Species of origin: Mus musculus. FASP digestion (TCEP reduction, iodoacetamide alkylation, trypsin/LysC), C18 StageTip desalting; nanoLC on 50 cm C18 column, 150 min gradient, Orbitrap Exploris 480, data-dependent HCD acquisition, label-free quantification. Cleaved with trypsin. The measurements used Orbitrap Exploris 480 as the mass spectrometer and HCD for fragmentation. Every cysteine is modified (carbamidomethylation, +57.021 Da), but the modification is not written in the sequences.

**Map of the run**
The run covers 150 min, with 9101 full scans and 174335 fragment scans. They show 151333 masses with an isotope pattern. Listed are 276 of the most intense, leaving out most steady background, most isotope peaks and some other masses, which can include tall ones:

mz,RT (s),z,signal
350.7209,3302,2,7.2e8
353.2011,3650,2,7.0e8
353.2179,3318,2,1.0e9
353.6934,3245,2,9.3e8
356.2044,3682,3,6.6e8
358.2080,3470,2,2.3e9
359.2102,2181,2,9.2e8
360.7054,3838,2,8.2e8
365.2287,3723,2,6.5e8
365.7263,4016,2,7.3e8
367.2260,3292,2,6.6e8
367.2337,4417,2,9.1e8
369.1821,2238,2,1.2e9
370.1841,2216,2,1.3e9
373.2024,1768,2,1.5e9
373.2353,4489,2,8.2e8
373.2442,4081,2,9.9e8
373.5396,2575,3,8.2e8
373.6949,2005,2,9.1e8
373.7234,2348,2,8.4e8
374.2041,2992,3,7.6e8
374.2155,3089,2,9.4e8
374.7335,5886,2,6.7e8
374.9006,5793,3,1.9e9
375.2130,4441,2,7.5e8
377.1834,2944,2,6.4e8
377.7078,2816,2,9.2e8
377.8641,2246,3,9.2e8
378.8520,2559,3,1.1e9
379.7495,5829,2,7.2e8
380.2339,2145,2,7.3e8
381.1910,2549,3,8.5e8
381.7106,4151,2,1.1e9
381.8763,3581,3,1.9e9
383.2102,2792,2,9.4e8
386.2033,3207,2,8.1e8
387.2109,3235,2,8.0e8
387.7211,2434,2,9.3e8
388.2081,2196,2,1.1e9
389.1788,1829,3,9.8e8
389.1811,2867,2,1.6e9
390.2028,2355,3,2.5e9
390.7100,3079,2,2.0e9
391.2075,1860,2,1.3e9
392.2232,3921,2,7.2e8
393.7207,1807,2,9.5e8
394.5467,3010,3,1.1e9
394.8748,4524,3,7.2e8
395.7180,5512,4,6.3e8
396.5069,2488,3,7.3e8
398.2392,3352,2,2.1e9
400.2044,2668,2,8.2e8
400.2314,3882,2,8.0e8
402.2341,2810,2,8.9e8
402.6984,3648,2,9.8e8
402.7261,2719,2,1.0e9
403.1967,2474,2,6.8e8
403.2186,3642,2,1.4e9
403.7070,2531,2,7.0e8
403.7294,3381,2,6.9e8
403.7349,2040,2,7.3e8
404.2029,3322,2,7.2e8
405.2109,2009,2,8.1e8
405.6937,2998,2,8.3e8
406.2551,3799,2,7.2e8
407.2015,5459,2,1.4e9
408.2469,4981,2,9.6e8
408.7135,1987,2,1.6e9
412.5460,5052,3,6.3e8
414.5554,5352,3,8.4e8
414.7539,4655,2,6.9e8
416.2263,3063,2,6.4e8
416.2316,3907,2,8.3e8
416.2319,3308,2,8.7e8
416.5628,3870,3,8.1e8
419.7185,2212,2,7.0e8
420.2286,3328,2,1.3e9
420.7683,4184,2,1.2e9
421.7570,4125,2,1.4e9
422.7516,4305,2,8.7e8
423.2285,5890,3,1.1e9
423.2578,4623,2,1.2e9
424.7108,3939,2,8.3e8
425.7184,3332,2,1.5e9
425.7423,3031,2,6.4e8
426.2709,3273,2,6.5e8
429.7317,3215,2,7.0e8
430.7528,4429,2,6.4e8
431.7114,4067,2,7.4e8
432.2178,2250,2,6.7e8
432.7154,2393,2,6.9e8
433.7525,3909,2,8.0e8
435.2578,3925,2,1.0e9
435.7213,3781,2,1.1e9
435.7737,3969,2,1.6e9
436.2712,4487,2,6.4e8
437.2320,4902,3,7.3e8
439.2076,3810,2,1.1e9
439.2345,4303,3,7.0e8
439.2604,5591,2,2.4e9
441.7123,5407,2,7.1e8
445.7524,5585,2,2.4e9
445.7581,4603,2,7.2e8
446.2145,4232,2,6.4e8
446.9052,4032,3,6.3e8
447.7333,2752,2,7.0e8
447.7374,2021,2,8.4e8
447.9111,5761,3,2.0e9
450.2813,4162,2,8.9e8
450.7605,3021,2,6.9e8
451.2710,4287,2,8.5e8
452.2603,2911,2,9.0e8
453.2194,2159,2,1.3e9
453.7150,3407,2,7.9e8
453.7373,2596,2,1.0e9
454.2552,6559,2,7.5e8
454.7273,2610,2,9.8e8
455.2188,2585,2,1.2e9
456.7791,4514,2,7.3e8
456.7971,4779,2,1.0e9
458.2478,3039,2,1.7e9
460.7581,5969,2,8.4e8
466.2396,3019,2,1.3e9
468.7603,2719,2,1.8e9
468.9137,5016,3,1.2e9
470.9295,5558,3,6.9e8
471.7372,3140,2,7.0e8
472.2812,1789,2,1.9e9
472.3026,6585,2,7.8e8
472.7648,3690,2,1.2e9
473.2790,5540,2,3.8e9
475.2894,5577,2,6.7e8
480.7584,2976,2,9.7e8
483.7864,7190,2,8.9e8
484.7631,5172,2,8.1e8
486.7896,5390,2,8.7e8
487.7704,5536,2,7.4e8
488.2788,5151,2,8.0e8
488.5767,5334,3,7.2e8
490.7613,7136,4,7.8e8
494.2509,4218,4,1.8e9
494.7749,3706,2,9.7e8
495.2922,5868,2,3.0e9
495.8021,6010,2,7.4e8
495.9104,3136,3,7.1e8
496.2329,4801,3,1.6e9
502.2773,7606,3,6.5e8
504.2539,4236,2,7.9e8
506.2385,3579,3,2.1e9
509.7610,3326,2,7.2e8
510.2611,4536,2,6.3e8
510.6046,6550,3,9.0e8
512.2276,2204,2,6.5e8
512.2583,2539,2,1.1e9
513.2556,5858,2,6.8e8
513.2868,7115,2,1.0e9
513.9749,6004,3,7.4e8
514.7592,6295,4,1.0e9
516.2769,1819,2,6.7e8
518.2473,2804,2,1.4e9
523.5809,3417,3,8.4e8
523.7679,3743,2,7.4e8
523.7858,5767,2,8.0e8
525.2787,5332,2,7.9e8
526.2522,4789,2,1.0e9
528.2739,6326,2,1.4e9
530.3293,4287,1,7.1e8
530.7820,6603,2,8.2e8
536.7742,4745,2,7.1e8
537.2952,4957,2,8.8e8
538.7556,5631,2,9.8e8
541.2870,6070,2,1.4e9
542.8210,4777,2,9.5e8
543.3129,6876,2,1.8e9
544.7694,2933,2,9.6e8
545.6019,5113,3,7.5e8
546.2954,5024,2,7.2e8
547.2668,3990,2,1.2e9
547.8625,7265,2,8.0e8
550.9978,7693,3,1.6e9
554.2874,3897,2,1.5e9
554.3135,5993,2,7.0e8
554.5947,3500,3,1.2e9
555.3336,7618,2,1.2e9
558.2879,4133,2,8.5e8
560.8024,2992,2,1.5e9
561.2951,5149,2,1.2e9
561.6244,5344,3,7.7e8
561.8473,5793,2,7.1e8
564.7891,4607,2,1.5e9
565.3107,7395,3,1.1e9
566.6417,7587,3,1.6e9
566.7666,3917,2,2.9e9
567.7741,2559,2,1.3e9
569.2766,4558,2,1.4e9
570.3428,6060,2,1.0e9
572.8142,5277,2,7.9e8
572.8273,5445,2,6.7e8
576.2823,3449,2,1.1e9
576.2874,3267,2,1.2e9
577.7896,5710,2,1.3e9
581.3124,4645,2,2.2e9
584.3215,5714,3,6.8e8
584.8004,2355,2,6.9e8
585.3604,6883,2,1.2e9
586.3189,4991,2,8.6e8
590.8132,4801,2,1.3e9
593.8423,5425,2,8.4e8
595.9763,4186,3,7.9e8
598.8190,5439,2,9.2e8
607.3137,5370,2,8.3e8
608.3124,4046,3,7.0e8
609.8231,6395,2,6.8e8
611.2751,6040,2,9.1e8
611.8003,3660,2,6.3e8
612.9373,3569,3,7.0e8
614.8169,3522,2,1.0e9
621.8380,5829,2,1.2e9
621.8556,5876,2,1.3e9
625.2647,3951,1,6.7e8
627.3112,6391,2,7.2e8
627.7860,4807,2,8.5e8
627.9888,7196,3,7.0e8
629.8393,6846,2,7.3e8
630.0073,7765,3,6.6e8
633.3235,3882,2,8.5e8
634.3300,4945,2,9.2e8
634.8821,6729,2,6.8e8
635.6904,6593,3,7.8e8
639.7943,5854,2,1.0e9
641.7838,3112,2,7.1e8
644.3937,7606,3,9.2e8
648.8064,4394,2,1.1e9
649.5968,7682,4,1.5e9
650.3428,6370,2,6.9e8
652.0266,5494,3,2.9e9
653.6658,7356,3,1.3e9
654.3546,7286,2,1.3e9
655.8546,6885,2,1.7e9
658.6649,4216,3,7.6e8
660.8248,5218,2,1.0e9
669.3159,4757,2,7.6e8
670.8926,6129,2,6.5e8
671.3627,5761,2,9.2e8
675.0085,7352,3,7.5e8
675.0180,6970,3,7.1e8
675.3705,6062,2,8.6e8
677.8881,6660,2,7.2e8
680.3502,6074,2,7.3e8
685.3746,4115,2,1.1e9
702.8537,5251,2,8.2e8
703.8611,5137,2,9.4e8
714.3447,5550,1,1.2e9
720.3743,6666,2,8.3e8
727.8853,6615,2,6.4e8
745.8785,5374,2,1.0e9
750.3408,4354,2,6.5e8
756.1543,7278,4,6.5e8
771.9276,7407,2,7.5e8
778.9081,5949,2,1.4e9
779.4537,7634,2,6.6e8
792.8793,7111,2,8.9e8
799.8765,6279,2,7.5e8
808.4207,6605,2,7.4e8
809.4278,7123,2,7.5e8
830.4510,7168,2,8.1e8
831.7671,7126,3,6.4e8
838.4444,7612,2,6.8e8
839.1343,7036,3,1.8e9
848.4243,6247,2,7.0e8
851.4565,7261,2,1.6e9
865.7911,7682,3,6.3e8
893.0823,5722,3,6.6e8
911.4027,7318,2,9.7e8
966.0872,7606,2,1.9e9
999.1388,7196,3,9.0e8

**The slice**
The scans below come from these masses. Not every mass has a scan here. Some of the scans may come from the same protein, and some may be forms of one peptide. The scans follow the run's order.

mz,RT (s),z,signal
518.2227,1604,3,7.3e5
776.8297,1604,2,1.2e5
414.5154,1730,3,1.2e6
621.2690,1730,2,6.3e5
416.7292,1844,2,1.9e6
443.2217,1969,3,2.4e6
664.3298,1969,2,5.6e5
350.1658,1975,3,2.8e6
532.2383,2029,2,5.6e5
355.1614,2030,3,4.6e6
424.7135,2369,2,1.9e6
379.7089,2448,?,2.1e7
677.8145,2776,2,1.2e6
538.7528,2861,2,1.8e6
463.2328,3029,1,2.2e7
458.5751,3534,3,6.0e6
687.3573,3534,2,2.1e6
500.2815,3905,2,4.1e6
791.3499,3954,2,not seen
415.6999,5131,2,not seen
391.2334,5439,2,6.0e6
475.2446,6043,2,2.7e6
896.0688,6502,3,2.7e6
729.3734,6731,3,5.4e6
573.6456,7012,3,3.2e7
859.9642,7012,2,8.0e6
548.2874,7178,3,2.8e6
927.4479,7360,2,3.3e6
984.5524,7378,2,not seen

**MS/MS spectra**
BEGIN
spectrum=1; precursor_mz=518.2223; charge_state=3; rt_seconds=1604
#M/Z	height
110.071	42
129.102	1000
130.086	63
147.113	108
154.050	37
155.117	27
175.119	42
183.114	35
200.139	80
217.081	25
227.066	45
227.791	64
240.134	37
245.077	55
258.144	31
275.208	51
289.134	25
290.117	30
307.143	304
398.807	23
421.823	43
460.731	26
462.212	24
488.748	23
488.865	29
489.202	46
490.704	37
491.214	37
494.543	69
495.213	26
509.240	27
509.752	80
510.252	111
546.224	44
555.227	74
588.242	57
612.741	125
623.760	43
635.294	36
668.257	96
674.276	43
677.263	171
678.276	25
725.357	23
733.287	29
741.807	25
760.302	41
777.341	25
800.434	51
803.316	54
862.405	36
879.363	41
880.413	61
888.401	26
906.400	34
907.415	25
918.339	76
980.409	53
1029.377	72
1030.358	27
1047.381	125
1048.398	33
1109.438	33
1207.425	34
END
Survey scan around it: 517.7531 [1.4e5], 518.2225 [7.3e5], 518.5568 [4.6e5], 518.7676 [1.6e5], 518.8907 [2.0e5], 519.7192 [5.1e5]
Peaks accounted for:
m/z 147.113: y1 +K
m/z 307.143: y2 +C
m/z 635.294: y5 +RGD
m/z 879.363: y7 +ED
m/z 980.409: y8 +T
m/z 490.704: y8++
m/z 1109.438: y9 +E
m/z 555.227: y9++
m/z 612.741: y10++ +D
m/z 677.263: y11++ +E
m/z 494.543: y12+++ +K
m/z 200.139: b2 +AK
m/z 623.760: b11++
m/z 129.102: y1-H2O
m/z 130.086: y1-NH3
m/z 289.134: y2-H2O
m/z 290.117: y2-NH3
m/z 733.287: y6-NH3
m/z 546.224: y9-H2O++
m/z 668.257: y11-H2O++
m/z 183.114: b2-NH3
Call: AKEDETEDRGDCK
Estimated confidence: 99%
Source protein: TP53-binding protein 1 (Tp53bp1, P70399)

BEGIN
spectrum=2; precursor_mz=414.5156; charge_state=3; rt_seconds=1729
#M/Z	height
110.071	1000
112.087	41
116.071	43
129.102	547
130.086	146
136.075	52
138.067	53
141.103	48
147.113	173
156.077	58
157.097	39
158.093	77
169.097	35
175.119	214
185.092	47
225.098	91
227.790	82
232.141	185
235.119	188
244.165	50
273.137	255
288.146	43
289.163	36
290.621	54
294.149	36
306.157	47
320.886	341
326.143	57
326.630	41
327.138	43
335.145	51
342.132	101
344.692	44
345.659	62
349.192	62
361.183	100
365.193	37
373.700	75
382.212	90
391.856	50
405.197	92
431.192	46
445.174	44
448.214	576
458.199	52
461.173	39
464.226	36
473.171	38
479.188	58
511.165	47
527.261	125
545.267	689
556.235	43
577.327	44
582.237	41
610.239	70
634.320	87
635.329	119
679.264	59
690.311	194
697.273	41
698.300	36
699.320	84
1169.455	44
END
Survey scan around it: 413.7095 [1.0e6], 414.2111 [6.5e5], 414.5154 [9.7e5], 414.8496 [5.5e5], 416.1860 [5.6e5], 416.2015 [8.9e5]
Peaks accounted for:
m/z 175.119: y1 +R
m/z 232.141: y2 +G
m/z 361.183: y3 +E
m/z 448.214: y4 +S
m/z 545.267: y5 +P
m/z 273.137: y5++
m/z 169.097: b2 +AP
m/z 306.157: b3 +H
m/z 610.239: b6 +SCG
m/z 697.273: b7 +S
m/z 158.093: y1-NH3
m/z 431.192: y4-NH3
m/z 527.261: y5-H2O
m/z 288.146: b3-H2O
m/z 679.264: b7-H2O
m/z 141.103: a2
m/z 157.097: internal-SP-CO
m/z 185.092: internal-SP
m/z 225.098: internal-HS
m/z 235.119: internal-PH
m/z 110.071: imm H
m/z 112.087: imm R-NH3
Call: APHSCGSPSEGR
Estimated confidence: 99%
Source protein: Tensin-2 (Tns2, Q8CGB6)

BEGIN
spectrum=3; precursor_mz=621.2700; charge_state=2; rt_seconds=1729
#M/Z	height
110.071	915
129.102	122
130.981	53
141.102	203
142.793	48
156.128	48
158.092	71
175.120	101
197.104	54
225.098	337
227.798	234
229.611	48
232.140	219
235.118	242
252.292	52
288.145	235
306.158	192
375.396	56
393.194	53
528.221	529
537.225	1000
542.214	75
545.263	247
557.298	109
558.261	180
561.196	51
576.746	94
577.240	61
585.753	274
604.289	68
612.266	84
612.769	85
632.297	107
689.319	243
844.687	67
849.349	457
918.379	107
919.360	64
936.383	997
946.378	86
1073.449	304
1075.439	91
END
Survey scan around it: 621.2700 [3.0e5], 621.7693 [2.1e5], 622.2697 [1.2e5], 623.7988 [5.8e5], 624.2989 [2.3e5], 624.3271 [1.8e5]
Same neutral mass as scan 2, in a different charge state and at about the same time. Shared peaks include scan 2's b3, y1, y2 and y5.
Peaks accounted for:
m/z 175.120: y1 +R
m/z 232.140: y2 +G
m/z 545.263: y5 +PSE
m/z 632.297: y6 +S
m/z 689.319: y7 +G
m/z 849.349: y8 +C
m/z 936.383: y9 +S
m/z 1073.449: y10 +H
m/z 537.225: y10++
m/z 585.753: y11++ +P
m/z 306.158: b3 +APH
m/z 393.194: b4 +S
m/z 158.092: y1-NH3
m/z 918.379: y9-H2O
m/z 919.360: y9-NH3
m/z 528.221: y10-H2O++
m/z 576.746: y11-H2O++
m/z 577.240: y11-NH3++
m/z 288.145: b3-H2O
m/z 141.102: a2
m/z 612.266: p-H2O++
m/z 612.769: p-NH3++
m/z 197.104: internal-HS-CO
m/z 225.098: internal-HS
m/z 235.118: internal-PH
m/z 110.071: imm H
Call: APHSCGSPSEGR
Estimated confidence: 99%
Source protein: Tensin-2 (Tns2, Q8CGB6)

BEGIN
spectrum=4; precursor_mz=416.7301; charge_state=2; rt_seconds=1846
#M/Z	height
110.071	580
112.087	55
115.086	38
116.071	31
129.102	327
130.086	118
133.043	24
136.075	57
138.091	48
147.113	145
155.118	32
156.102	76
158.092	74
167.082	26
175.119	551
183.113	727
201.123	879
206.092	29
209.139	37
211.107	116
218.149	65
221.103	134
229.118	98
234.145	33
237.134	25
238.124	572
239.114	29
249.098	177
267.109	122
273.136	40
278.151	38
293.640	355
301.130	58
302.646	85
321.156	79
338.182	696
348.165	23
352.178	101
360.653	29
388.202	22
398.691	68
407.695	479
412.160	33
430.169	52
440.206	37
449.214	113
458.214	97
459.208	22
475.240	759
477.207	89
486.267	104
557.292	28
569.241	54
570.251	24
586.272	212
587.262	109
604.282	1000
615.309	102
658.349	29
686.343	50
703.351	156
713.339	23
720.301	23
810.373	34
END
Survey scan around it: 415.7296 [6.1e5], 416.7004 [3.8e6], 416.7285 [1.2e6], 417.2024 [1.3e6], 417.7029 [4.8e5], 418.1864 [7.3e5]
Peaks accounted for:
m/z 147.113: y1 +K
m/z 218.149: y2 +A
m/z 486.267: b4
m/z 615.309: b5 +E
m/z 686.343: b6 +A
m/z 129.102: y1-H2O
m/z 130.086: y1-NH3
m/z 201.123: y2-NH3
m/z 273.136: y5-H2O++
m/z 658.349: y6-H2O
m/z 112.087: imm R-NH3
Call: RLTDEAK
Estimated confidence: 85%
Close rivals: another sequence or form 15%
Source protein: Lymphokine-activated killer T-cell-originated protein kinase (Pbk, Q9JJ78)

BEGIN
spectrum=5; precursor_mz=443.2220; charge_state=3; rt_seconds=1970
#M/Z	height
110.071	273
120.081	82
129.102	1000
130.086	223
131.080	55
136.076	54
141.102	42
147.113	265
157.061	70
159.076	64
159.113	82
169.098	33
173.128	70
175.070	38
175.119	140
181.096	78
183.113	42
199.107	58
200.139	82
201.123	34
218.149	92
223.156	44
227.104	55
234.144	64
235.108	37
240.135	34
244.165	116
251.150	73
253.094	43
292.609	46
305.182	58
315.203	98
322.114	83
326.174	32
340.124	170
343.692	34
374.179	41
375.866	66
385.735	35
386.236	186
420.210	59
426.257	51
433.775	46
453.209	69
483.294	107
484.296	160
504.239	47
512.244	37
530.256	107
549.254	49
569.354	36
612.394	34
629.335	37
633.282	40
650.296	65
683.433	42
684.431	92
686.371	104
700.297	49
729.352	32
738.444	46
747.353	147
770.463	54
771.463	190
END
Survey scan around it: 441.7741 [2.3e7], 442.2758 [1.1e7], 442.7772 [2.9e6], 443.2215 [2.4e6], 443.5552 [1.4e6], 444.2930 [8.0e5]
Peaks accounted for:
m/z 147.113: y1 +K
m/z 234.144: y2 +S
m/z 305.182: y3 +A
m/z 420.210: y4 +D
m/z 549.254: y5 +E
m/z 650.296: y6 +T
m/z 747.353: y7 +P
m/z 374.179: y7++
m/z 375.866: y10+++ +HLK
m/z 340.124: b3 +SDH
m/z 453.209: b4 +L
m/z 512.244: b9++
m/z 129.102: y1-H2O
m/z 130.086: y1-NH3
m/z 322.114: b3-H2O
m/z 175.070: a2
m/z 110.071: imm H
Call: SDHLKPTEDASK
Estimated confidence: 99%
Source protein: Testis-expressed protein 2 (Tex2, Q6ZPJ0)

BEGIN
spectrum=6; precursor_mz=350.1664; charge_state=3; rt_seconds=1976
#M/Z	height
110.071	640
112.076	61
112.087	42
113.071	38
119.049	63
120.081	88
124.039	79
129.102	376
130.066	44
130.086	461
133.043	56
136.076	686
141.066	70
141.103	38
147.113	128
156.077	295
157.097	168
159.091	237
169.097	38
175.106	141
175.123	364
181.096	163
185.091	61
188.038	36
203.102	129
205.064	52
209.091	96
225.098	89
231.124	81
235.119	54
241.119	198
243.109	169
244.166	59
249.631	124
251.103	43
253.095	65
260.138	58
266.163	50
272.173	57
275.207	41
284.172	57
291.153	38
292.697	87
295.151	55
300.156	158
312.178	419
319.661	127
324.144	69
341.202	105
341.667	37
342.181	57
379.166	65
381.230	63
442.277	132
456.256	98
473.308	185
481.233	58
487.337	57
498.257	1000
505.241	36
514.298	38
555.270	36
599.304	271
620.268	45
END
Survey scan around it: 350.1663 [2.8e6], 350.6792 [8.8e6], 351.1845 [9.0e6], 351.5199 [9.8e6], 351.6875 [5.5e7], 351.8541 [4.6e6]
Peaks accounted for:
m/z 156.077: y1 +H
m/z 243.109: y2 +S
m/z 342.181: y3 +V
m/z 505.241: y4 +Y
m/z 620.268: y5 +D
m/z 379.166: y6++ +H
m/z 225.098: y2-H2O
m/z 110.071: imm H
m/z 136.076: imm Y
Call: YKHDYVSH
Estimated confidence: 99%
Source protein: TP53-binding protein 1 (Tp53bp1, P70399)

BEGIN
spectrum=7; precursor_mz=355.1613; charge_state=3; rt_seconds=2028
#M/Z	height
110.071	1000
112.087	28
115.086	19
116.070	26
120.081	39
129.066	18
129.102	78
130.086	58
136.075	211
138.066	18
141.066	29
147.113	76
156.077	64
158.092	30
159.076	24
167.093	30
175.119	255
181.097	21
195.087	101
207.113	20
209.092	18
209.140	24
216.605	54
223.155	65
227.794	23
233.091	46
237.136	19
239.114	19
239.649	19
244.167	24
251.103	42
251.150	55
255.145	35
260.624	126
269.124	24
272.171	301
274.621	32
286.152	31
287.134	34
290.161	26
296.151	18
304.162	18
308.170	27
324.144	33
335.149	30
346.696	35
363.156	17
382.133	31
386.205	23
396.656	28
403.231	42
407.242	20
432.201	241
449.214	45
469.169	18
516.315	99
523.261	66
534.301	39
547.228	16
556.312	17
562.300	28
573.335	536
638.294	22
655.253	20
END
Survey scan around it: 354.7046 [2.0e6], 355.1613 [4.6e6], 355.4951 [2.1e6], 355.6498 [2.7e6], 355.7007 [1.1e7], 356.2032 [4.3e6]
Peaks accounted for:
m/z 175.119: y1 +R
m/z 272.171: y2 +P
m/z 324.144: b2 +HW
m/z 274.621: b4++ +SH
m/z 396.656: b6++ +ED
m/z 158.092: y1-NH3
m/z 255.145: y2-NH3
m/z 296.151: a2
m/z 382.133: internal-HED
m/z 469.169: internal-SHED
m/z 110.071: imm H
m/z 112.087: imm R-NH3
Call: HWSHEDPR
Estimated confidence: 95%
Source protein: Protein NipSnap homolog 3B (Nipsnap3b, Q9CQE1)

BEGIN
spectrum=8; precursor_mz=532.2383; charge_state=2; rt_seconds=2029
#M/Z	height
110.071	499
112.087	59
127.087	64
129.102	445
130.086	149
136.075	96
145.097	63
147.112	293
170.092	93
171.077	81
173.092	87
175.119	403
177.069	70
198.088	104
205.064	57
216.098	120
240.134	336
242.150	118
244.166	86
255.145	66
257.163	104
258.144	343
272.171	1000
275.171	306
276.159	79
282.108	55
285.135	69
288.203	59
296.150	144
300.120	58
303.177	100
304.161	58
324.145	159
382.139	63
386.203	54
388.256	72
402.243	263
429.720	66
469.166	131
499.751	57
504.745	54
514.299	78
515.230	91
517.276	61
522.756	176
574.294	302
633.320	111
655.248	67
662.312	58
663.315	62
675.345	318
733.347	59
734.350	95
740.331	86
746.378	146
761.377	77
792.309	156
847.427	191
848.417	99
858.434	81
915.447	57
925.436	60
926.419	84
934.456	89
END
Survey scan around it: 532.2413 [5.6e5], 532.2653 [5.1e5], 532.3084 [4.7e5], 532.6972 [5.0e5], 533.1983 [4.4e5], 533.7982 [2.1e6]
Same neutral mass as scan 7, in a different charge state and at about the same time. Shared peaks include that scan's b2, y1 and y2.
Peaks accounted for:
m/z 175.119: y1 +R
m/z 272.171: y2 +P
m/z 740.331: y6
m/z 926.419: y7 +W
m/z 324.145: b2 +HW
m/z 792.309: b6
m/z 255.145: y2-NH3
m/z 296.150: a2
m/z 382.139: internal-HED
m/z 469.166: internal-SHED
m/z 110.071: imm H
m/z 112.087: imm R-NH3
Call: HWSHEDPR
Estimated confidence: 90%
Source protein: Protein NipSnap homolog 3B (Nipsnap3b, Q9CQE1)

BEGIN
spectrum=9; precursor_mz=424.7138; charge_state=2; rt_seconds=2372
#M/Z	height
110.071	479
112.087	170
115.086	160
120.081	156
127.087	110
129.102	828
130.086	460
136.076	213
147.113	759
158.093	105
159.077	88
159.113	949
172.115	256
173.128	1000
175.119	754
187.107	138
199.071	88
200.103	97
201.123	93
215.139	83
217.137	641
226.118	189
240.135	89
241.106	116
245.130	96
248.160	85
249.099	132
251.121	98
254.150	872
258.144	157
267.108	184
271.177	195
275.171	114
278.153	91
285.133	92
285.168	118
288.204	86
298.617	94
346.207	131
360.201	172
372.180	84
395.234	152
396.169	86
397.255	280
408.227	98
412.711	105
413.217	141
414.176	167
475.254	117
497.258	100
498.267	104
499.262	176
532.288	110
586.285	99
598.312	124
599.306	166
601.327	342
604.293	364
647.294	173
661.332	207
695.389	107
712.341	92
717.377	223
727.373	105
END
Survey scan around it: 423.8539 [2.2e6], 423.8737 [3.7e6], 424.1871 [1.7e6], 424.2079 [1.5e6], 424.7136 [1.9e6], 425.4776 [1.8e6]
Peaks accounted for:
m/z 147.113: y1 +K
m/z 275.171: y2 +Q
m/z 346.207: y3 +A
m/z 475.254: y4 +E
m/z 604.293: y5 +E
m/z 717.377: y6 +L
m/z 245.130: b2 +ML
m/z 129.102: y1-H2O
m/z 130.086: y1-NH3
m/z 258.144: y2-NH3
m/z 586.285: y5-H2O
m/z 217.137: a2
Call: MLEEAQK
Estimated confidence: 99%
Source protein: Lymphocyte-specific helicase (Hells, Q60848)

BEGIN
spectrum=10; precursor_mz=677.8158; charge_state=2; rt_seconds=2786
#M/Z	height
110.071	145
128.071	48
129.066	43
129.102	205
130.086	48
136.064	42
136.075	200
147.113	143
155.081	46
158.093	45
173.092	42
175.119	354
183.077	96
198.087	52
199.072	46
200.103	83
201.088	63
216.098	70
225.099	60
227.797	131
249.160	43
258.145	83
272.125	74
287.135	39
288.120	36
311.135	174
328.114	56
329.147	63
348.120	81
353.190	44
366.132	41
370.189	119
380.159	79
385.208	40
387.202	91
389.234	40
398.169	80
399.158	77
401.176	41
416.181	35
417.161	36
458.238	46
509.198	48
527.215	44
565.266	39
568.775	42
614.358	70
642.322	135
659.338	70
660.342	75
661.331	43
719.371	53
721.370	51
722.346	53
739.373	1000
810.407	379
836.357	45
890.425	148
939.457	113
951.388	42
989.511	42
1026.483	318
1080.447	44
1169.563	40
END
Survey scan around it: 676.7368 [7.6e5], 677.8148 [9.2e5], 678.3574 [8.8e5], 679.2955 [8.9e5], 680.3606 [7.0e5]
Peaks accounted for:
m/z 175.119: y1 +R
m/z 387.202: y3 +PD
m/z 458.238: y4 +A
m/z 642.322: y6 +PS
m/z 739.373: y7 +P
m/z 370.189: y7++
m/z 810.407: y8 +A
m/z 939.457: y9 +E
m/z 1026.483: y10 +S
m/z 201.088: b2 +EA
m/z 329.147: b3 +Q
m/z 416.181: b4 +S
m/z 158.093: y1-NH3
m/z 721.370: y7-H2O
m/z 722.346: y7-NH3
m/z 568.775: y11-H2O++
m/z 183.077: b2-H2O
m/z 311.135: b3-H2O
m/z 398.169: b4-H2O
m/z 399.158: b4-NH3
m/z 527.215: b5-H2O
m/z 951.388: b10-NH3
m/z 173.092: a2
m/z 198.087: internal-QS-H2O
m/z 200.103: internal-AQ
m/z 216.098: internal-QS
m/z 287.135: internal-AQS
m/z 288.120: internal-SEA
m/z 565.266: internal-PPSAPD
Call: EAQSEAPPSAPDR
Estimated confidence: 99%
Source protein: TP53-binding protein 1 (Tp53bp1, P70399)

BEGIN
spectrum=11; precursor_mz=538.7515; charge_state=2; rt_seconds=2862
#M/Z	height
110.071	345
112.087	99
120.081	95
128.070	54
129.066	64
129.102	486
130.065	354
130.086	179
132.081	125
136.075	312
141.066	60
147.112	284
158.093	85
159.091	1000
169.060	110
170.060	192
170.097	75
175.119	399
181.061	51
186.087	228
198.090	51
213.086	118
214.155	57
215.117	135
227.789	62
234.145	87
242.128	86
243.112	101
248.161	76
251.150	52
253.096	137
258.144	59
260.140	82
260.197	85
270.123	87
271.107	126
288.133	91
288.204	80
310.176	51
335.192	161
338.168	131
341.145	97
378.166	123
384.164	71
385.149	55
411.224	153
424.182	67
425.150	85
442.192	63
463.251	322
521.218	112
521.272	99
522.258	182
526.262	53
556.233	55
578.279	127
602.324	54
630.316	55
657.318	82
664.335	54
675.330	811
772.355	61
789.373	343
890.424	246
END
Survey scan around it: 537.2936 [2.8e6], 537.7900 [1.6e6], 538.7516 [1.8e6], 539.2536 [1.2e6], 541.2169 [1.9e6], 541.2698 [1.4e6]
Peaks accounted for:
m/z 147.112: y1 +K
m/z 234.145: y2 +S
m/z 335.192: y3 +T
m/z 463.251: y5 +GA
m/z 578.279: y6 +D
m/z 675.330: y7 +P
m/z 338.168: y7++
m/z 789.373: y8 +N
m/z 890.424: y9 +T
m/z 288.133: b2 +WT
m/z 129.102: y1-H2O
m/z 130.086: y1-NH3
m/z 657.318: y7-H2O
m/z 270.123: b2-H2O
m/z 384.164: b3-H2O
m/z 385.149: b3-NH3
m/z 260.140: a2
m/z 129.066: internal-GA
m/z 213.086: internal-PD
m/z 341.145: internal-PDGA
m/z 442.192: internal-PDGAT
m/z 159.091: imm W
Call: WTNPDGATSK
Estimated confidence: 99%
Source protein: Tensin-2 (Tns2, Q8CGB6)

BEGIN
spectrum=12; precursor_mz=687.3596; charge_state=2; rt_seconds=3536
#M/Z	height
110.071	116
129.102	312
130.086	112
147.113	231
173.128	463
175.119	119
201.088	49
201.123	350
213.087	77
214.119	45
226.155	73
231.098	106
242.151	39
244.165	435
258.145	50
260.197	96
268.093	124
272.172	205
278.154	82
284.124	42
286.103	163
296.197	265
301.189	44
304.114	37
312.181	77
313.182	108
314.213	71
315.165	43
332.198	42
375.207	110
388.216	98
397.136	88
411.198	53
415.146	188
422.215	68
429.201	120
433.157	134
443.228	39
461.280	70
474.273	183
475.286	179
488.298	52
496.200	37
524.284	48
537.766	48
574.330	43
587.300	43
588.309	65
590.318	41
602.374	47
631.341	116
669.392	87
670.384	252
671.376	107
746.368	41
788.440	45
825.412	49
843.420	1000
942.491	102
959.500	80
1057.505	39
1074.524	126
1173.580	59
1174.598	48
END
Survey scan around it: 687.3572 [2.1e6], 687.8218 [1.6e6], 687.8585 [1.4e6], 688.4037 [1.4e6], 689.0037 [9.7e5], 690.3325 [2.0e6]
Peaks accounted for:
m/z 147.113: y1 +K
m/z 278.154: y2 +M
m/z 474.273: y4 +PV
m/z 602.374: y5 +K
m/z 788.440: y7 +GE
m/z 959.500: y9 +GN
m/z 1074.524: y10 +D
m/z 537.766: y10++
m/z 1173.580: y11 +V
m/z 587.300: y11++
m/z 201.123: b2 +SL
m/z 129.102: y1-H2O
m/z 130.086: y1-NH3
m/z 443.228: y8-NH3++
m/z 1057.505: y10-NH3
m/z 173.128: a2
m/z 315.165: internal-GEK
Call: SLVDGNGEKPVMK
Estimated confidence: 99%
Source protein: Lymphocyte-specific helicase (Hells, Q60848)

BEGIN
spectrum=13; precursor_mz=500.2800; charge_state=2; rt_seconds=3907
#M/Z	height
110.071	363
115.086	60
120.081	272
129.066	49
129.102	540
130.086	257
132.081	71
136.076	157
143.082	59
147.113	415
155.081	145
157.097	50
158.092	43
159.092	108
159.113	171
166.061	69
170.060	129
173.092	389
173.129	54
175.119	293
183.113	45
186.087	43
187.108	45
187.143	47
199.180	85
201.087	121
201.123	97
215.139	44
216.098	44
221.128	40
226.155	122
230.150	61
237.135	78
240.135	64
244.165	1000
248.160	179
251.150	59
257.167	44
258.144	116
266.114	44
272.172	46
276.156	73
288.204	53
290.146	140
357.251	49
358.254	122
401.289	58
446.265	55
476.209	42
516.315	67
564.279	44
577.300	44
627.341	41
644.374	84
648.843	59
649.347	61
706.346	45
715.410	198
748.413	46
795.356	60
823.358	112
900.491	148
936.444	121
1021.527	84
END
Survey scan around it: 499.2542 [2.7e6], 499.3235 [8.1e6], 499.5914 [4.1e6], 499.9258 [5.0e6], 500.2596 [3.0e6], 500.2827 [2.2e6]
Peaks accounted for:
m/z 175.119: y1 +R
m/z 288.204: y2 +L
m/z 401.289: y3 +I
m/z 516.315: y4 +D
m/z 644.374: y5 +Q
m/z 715.410: y6 +A
m/z 900.491: y8 +GQ
m/z 157.097: b2 +VG
m/z 158.092: y1-NH3
m/z 627.341: y5-NH3
m/z 129.102: a2
Call: VGQAQDILR
Estimated confidence: 99%
Source protein: Docking protein 1 (Dok1, P97465)

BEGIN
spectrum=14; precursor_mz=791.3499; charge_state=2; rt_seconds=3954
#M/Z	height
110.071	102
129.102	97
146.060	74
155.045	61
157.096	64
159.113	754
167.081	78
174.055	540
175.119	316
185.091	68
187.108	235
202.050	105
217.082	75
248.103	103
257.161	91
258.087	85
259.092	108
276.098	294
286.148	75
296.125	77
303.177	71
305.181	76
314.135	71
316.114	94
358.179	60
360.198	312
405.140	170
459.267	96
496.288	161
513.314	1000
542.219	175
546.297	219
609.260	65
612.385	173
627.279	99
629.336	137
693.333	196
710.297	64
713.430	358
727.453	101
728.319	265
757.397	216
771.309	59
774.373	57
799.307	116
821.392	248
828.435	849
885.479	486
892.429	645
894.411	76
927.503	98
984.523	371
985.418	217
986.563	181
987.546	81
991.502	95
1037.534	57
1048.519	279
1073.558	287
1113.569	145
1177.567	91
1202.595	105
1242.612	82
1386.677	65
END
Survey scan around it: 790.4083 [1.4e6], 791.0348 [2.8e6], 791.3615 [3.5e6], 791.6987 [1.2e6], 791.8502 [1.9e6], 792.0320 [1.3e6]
Peaks accounted for:
m/z 175.119: y1 +R
m/z 303.177: y2 +Q
m/z 360.198: y3 +G
m/z 459.267: y4 +V
m/z 546.297: y5 +S
m/z 693.333: y6 +M[Oxidation]
m/z 821.392: y7 +Q
m/z 892.429: y8 +A
m/z 991.502: y9 +V
m/z 1048.519: y10 +G
m/z 1177.567: y11 +E
m/z 276.098: b2 +GW[Dioxidation]
m/z 405.140: b3 +E
m/z 286.148: y2-NH3
m/z 629.336: y6-CH4SO
m/z 757.397: y7-CH4SO
m/z 828.435: y8-CH4SO
m/z 927.503: y9-CH4SO
m/z 984.523: y10-CH4SO
m/z 1113.569: y11-CH4SO
m/z 1242.612: y12-CH4SO
m/z 258.087: b2-H2O
m/z 248.103: a2
m/z 316.114: internal-EEG
Call: GW[Dioxidation]EEGVAQM[Oxidation]SVGQR
Estimated confidence: 90%
Source protein: Peptidyl-prolyl cis-trans isomerase FKBP1A (Fkbp1a, P26883)

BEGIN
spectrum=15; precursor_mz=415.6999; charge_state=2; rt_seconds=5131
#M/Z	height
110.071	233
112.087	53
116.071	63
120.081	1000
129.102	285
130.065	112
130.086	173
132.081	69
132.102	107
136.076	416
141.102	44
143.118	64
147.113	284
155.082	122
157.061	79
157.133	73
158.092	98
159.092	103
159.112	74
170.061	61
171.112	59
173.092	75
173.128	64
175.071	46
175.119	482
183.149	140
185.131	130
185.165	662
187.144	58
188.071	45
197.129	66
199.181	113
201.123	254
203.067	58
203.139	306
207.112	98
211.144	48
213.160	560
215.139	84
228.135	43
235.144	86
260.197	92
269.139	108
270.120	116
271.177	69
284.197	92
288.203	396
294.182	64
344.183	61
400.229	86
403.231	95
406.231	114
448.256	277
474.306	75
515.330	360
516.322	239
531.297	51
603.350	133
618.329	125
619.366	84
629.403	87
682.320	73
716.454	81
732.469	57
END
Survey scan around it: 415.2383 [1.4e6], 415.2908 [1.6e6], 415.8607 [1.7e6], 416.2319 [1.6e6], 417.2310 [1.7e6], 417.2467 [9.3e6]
Peaks accounted for: none made
Call: none found

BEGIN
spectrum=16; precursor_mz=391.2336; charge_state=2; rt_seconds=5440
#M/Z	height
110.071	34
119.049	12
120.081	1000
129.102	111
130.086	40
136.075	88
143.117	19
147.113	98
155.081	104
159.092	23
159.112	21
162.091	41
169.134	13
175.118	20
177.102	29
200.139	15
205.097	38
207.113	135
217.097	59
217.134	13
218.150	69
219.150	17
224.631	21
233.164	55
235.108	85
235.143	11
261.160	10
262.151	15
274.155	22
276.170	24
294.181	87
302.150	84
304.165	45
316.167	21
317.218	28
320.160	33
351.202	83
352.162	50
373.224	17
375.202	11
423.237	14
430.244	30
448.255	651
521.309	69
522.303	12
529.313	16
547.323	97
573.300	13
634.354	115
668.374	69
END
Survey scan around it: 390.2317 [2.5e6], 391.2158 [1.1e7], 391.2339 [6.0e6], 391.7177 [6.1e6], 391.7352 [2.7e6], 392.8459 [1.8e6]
Peaks accounted for:
m/z 147.113: y1 +K
m/z 218.150: y2 +A
m/z 317.218: y3 +V
m/z 521.309: y5 +GF
m/z 668.374: y6 +F
m/z 261.160: b2 +IF
m/z 129.102: y1-H2O
m/z 130.086: y1-NH3
m/z 200.139: y2-H2O
m/z 233.164: a2
m/z 304.165: internal-GFV
m/z 352.162: internal-FGF
m/z 375.202: internal-GFVA
m/z 120.081: imm F
Call: IFGFVAK
Estimated confidence: 95%
Source protein: Tensin-2 (Tns2, Q8CGB6) (or a close relative)

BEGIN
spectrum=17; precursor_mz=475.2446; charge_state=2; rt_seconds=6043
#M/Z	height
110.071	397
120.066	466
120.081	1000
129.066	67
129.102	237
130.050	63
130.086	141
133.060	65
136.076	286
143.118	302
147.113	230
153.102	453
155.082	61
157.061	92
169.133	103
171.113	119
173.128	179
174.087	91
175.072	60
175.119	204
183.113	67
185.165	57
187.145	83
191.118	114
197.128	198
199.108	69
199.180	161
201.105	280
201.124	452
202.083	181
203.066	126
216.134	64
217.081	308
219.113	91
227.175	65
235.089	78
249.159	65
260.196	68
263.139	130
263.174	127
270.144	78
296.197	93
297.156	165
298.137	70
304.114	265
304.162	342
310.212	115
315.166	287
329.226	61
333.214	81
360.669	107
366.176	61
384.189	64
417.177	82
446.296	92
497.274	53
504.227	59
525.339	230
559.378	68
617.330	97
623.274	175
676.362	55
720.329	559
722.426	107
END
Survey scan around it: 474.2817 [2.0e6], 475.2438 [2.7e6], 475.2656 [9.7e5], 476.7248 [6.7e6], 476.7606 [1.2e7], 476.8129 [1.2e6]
Peaks accounted for:
m/z 120.066: y1 +T
m/z 235.089: y2 +D
m/z 202.083: b2 +NS
m/z 315.166: b3 +L
m/z 217.081: y2-H2O
m/z 304.114: y3-H2O
m/z 504.227: y5-H2O
m/z 297.156: b3-H2O
m/z 298.137: b3-NH3
m/z 497.274: b5-H2O
m/z 174.087: a2
Call: NSLLSLSDT
Estimated confidence: 98%
Source protein: Eukaryotic translation initiation factor 3 subunit M (Eif3m, Q99JX4)

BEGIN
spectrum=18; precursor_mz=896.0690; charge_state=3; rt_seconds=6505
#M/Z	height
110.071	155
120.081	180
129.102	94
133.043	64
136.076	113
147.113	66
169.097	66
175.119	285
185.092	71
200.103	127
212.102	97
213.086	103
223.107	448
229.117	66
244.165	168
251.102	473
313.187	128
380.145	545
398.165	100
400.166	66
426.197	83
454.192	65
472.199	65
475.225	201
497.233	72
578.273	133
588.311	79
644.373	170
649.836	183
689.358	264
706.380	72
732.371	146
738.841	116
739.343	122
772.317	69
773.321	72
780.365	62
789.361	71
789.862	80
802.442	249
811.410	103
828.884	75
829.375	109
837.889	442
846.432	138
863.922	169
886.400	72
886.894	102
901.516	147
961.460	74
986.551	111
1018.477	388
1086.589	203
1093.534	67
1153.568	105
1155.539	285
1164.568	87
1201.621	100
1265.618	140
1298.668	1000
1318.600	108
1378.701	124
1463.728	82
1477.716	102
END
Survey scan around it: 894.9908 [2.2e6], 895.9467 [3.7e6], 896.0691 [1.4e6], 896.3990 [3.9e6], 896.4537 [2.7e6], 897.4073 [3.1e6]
Peaks accounted for:
m/z 147.113: y1 +K
m/z 244.165: y2 +P
m/z 986.551: y8
m/z 1477.716: y13
m/z 169.097: b2 +AP
m/z 400.166: b4 +AC
m/z 773.321: b8
m/z 129.102: y1-H2O
m/z 110.071: imm H
m/z 120.081: imm F
m/z 133.043: imm C(cam)
Call: APACASQSFCESSSETPFHFTLPK
Estimated confidence: 90%
Source protein: TP53-binding protein 1 (Tp53bp1, P70399)

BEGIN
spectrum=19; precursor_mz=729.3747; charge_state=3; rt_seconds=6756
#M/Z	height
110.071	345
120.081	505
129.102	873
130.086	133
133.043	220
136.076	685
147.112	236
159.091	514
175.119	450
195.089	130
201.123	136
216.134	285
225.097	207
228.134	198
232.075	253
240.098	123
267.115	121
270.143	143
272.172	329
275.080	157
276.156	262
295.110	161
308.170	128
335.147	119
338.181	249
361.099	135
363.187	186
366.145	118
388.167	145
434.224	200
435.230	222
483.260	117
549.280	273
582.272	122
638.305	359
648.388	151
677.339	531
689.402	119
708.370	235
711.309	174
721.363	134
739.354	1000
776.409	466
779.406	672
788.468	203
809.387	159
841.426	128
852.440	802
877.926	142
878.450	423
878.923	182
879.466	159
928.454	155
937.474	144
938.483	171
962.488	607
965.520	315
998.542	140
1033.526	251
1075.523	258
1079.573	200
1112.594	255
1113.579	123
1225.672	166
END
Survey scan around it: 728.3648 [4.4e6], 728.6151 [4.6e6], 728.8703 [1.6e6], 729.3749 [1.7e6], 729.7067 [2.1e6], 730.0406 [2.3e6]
Peaks accounted for:
m/z 175.119: y1 +R
m/z 335.147: y2 +C
m/z 549.280: y4 +TL
m/z 677.339: y5 +Q
m/z 776.409: y6 +V
m/z 962.488: y7 +W
m/z 1033.526: y8 +A
m/z 225.097: b2 +SH
m/z 338.181: b3 +L
m/z 708.370: b7
m/z 779.406: b8 +A
m/z 965.520: b10 +VS
m/z 483.260: b10++
m/z 110.071: imm H
m/z 133.043: imm C(cam)
m/z 159.091: imm W
Call: SHLLAADAVSSTAWVQTLCR
Estimated confidence: 99%
Source protein: Docking protein 1 (Dok1, P97465)

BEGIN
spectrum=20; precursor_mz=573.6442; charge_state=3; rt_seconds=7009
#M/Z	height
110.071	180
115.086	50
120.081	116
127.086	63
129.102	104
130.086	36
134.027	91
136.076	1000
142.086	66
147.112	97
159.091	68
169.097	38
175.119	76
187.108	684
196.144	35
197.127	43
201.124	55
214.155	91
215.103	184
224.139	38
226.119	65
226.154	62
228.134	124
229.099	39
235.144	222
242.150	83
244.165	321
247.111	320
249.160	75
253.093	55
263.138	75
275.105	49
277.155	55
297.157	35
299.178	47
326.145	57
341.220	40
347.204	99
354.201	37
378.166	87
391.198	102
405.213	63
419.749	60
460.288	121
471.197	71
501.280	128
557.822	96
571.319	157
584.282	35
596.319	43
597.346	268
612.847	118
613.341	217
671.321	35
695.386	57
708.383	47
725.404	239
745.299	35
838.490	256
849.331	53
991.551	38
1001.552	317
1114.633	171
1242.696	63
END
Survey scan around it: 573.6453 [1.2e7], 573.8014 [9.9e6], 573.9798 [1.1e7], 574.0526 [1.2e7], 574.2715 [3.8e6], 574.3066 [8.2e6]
Peaks accounted for:
m/z 175.119: y1 +R
m/z 347.204: y3 +TA
m/z 460.288: y4 +L
m/z 597.346: y5 +H
m/z 299.178: y5++
m/z 725.404: y6 +Q
m/z 838.490: y7 +L
m/z 419.749: y7++
m/z 1001.552: y8 +Y
m/z 501.280: y8++
m/z 1114.633: y9 +L
m/z 557.822: y9++
m/z 1242.696: y10 +Q
m/z 215.103: b2 +DV
m/z 378.166: b3 +Y
m/z 708.383: y6-NH3
m/z 354.201: y6-H2O++
m/z 612.847: y10-H2O++
m/z 613.341: y10-NH3++
m/z 187.108: a2
m/z 214.155: internal-QL-CO
m/z 228.134: internal-VQ
m/z 235.144: internal-VY-CO
m/z 242.150: internal-QL
m/z 249.160: internal-LY-CO
m/z 263.138: internal-VY
m/z 277.155: internal-LY
m/z 341.220: internal-VQL
m/z 391.198: internal-YVQ
m/z 405.213: internal-QLY
m/z 110.071: imm H
m/z 136.076: imm Y
Call: DVYVQLYLQHLTAR
Estimated confidence: 99%
Source protein: Lamina-associated polypeptide 2, isoforms alpha/zeta (Tmpo, Q61033)

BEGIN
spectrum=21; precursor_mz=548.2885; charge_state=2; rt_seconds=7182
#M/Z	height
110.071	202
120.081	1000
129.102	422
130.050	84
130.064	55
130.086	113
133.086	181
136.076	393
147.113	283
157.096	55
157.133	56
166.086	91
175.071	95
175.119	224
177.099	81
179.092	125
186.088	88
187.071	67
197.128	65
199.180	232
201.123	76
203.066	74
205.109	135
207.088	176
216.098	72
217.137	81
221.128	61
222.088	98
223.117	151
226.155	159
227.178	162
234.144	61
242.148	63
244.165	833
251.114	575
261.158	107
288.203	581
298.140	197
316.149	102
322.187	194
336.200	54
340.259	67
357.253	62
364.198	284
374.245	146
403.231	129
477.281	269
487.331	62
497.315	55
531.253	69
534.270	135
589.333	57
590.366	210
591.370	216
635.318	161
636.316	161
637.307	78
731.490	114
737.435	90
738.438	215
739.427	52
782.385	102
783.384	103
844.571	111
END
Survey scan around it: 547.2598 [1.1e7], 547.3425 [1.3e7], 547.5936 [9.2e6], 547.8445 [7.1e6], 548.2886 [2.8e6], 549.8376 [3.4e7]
Peaks accounted for: none made
Call: no peptide assigned
Some peaks fit a peptide that may have been co-isolated: DSLLQDGEFTMDLR, charge 3, m/z 547.26; its peaks: y1 175.119, b2 203.066, y2 288.203, b3 316.149, y3 403.231, y4 534.270, y5 635.318, y6 782.385

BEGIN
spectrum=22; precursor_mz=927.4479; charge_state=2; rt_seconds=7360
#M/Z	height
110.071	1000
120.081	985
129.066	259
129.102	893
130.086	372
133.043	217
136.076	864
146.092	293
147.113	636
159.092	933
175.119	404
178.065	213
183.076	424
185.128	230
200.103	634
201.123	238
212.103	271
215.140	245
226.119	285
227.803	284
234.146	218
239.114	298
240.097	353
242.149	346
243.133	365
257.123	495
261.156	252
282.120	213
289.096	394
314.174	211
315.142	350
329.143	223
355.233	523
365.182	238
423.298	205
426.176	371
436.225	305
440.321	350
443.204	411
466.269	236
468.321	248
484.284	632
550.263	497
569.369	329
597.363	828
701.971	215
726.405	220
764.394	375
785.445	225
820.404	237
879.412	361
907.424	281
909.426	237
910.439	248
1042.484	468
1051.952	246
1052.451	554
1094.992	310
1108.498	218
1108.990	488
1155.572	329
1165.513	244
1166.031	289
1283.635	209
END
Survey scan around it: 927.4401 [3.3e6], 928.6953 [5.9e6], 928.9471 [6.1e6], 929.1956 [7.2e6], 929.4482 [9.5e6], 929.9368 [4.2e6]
Peaks accounted for:
m/z 147.113: y1 +K
m/z 365.182: y2 +W[Dioxidation]
m/z 550.263: y4 +NA
m/z 764.394: y6 +TL
m/z 879.412: y7 +D
m/z 1042.484: y8 +Y
m/z 1155.572: y9 +L
m/z 1283.635: y10 +Q
m/z 257.123: b2 +QQ
m/z 443.204: b3 +W
m/z 129.102: y1-H2O
m/z 130.086: y1-NH3
m/z 239.114: b2-H2O
m/z 240.097: b2-NH3
m/z 426.176: b3-NH3
m/z 136.076: imm Y
m/z 159.092: imm W
Call: QQWQQLYDTLNAW[Dioxidation]K
Estimated confidence: 90%
Source protein: Eukaryotic translation initiation factor 3 subunit M (Eif3m, Q99JX4)

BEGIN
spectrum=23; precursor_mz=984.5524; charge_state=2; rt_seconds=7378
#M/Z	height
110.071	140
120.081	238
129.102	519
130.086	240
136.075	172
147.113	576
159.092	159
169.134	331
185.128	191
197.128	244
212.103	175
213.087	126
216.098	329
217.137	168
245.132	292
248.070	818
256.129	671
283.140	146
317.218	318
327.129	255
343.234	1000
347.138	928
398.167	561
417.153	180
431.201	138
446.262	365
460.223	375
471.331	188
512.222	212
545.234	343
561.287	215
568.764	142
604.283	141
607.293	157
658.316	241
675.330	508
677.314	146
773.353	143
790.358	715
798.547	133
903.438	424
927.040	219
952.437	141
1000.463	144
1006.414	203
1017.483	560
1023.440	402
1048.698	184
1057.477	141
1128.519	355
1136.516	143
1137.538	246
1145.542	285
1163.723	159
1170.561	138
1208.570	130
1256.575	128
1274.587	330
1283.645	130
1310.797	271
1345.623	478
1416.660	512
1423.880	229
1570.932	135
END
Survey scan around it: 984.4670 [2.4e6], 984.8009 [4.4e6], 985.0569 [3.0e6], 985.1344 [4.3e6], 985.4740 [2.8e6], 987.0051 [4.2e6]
Peaks accounted for:
m/z 147.113: y1 +K
m/z 343.234: y3 +PV
m/z 471.331: y4 +K
m/z 798.547: y7 +LTL
m/z 1048.698: y9 +HL
m/z 1163.723: y10 +D
m/z 1310.797: y11 +F
m/z 1423.880: y12 +L
m/z 1570.932: y13 +F
m/z 927.040: y16++ +PNA
m/z 213.087: b2 +DP
m/z 327.129: b3 +N
m/z 398.167: b4 +A
m/z 545.234: b5 +F
m/z 658.316: b6 +L
m/z 1057.477: b9 +FDH
m/z 1170.561: b10 +L
m/z 1283.645: b11 +L
m/z 129.102: y1-H2O
m/z 130.086: y1-NH3
m/z 283.140: internal-PNA
m/z 110.071: imm H
m/z 120.081: imm F
Call: DPNAFLFDHLLTLKPVK
Estimated confidence: 99%
Source protein: Eukaryotic translation initiation factor 3 subunit M (Eif3m, Q99JX4)

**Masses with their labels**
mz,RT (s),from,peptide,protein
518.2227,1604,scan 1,AKEDETEDRGDCK,Tp53bp1
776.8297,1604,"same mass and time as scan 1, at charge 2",AKEDETEDRGDCK,Tp53bp1
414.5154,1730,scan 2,APHSCGSPSEGR,Tns2
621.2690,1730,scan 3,APHSCGSPSEGR,Tns2
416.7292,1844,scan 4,RLTDEAK,Pbk
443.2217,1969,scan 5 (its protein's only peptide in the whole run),SDHLKPTEDASK,Tex2 (rests on one peptide)
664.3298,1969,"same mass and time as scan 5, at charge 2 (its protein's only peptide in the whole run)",SDHLKPTEDASK,Tex2 (rests on one peptide)
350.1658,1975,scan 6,YKHDYVSH,Tp53bp1
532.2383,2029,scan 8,HWSHEDPR,Nipsnap3b
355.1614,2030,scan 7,HWSHEDPR,Nipsnap3b
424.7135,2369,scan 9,MLEEAQK,Hells
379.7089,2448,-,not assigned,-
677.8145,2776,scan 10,EAQSEAPPSAPDR,Tp53bp1
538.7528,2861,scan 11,WTNPDGATSK,Tns2
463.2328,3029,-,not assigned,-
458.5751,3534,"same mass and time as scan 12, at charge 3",SLVDGNGEKPVMK,Hells
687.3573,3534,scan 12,SLVDGNGEKPVMK,Hells
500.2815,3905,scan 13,VGQAQDILR,Dok1
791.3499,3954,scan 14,GW[Dioxidation]EEGVAQM[Oxidation]SVGQR,Fkbp1a
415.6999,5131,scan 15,not assigned,-
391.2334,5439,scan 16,IFGFVAK,Tns2 (or a close relative)
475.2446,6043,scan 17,NSLLSLSDT,Eif3m
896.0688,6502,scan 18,APACASQSFCESSSETPFHFTLPK,Tp53bp1
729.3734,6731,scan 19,SHLLAADAVSSTAWVQTLCR,Dok1
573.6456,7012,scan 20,DVYVQLYLQHLTAR,Tmpo
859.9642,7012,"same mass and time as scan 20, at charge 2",DVYVQLYLQHLTAR,Tmpo
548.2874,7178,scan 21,not assigned,-
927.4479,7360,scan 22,QQWQQLYDTLNAW[Dioxidation]K,Eif3m
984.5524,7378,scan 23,DPNAFLFDHLLTLKPVK,Eif3m

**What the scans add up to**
- Scans 1, 6, 10 and 18: 4 peptides of TP53-binding protein 1 (Tp53bp1, P70399). These scans cover residues 585-597, 877-900, 1037-1049 and 1962-1969 of its 1969 residues.
- Scans 2, 3, 11 and 16: 3 peptides of Tensin-2 (Tns2, Q8CGB6). These scans cover residues 805-816 and 1346-1362 of its 1400 residues. 1 of the peptides could also come from a close relative.
- Scans 9 and 12: 2 peptides of Lymphocyte-specific helicase (Hells, Q60848). These scans cover residues 32-38 and 98-110 of its 821 residues.
- Scans 13 and 19: 2 peptides of Docking protein 1 (Dok1, P97465). These scans cover residues 97-116 and 258-266 of its 482 residues.
- Scans 17, 22 and 23: 3 peptides of Eukaryotic translation initiation factor 3 subunit M (Eif3m, Q99JX4). These scans cover residues 214-230, 345-358 and 366-374 of its 374 residues.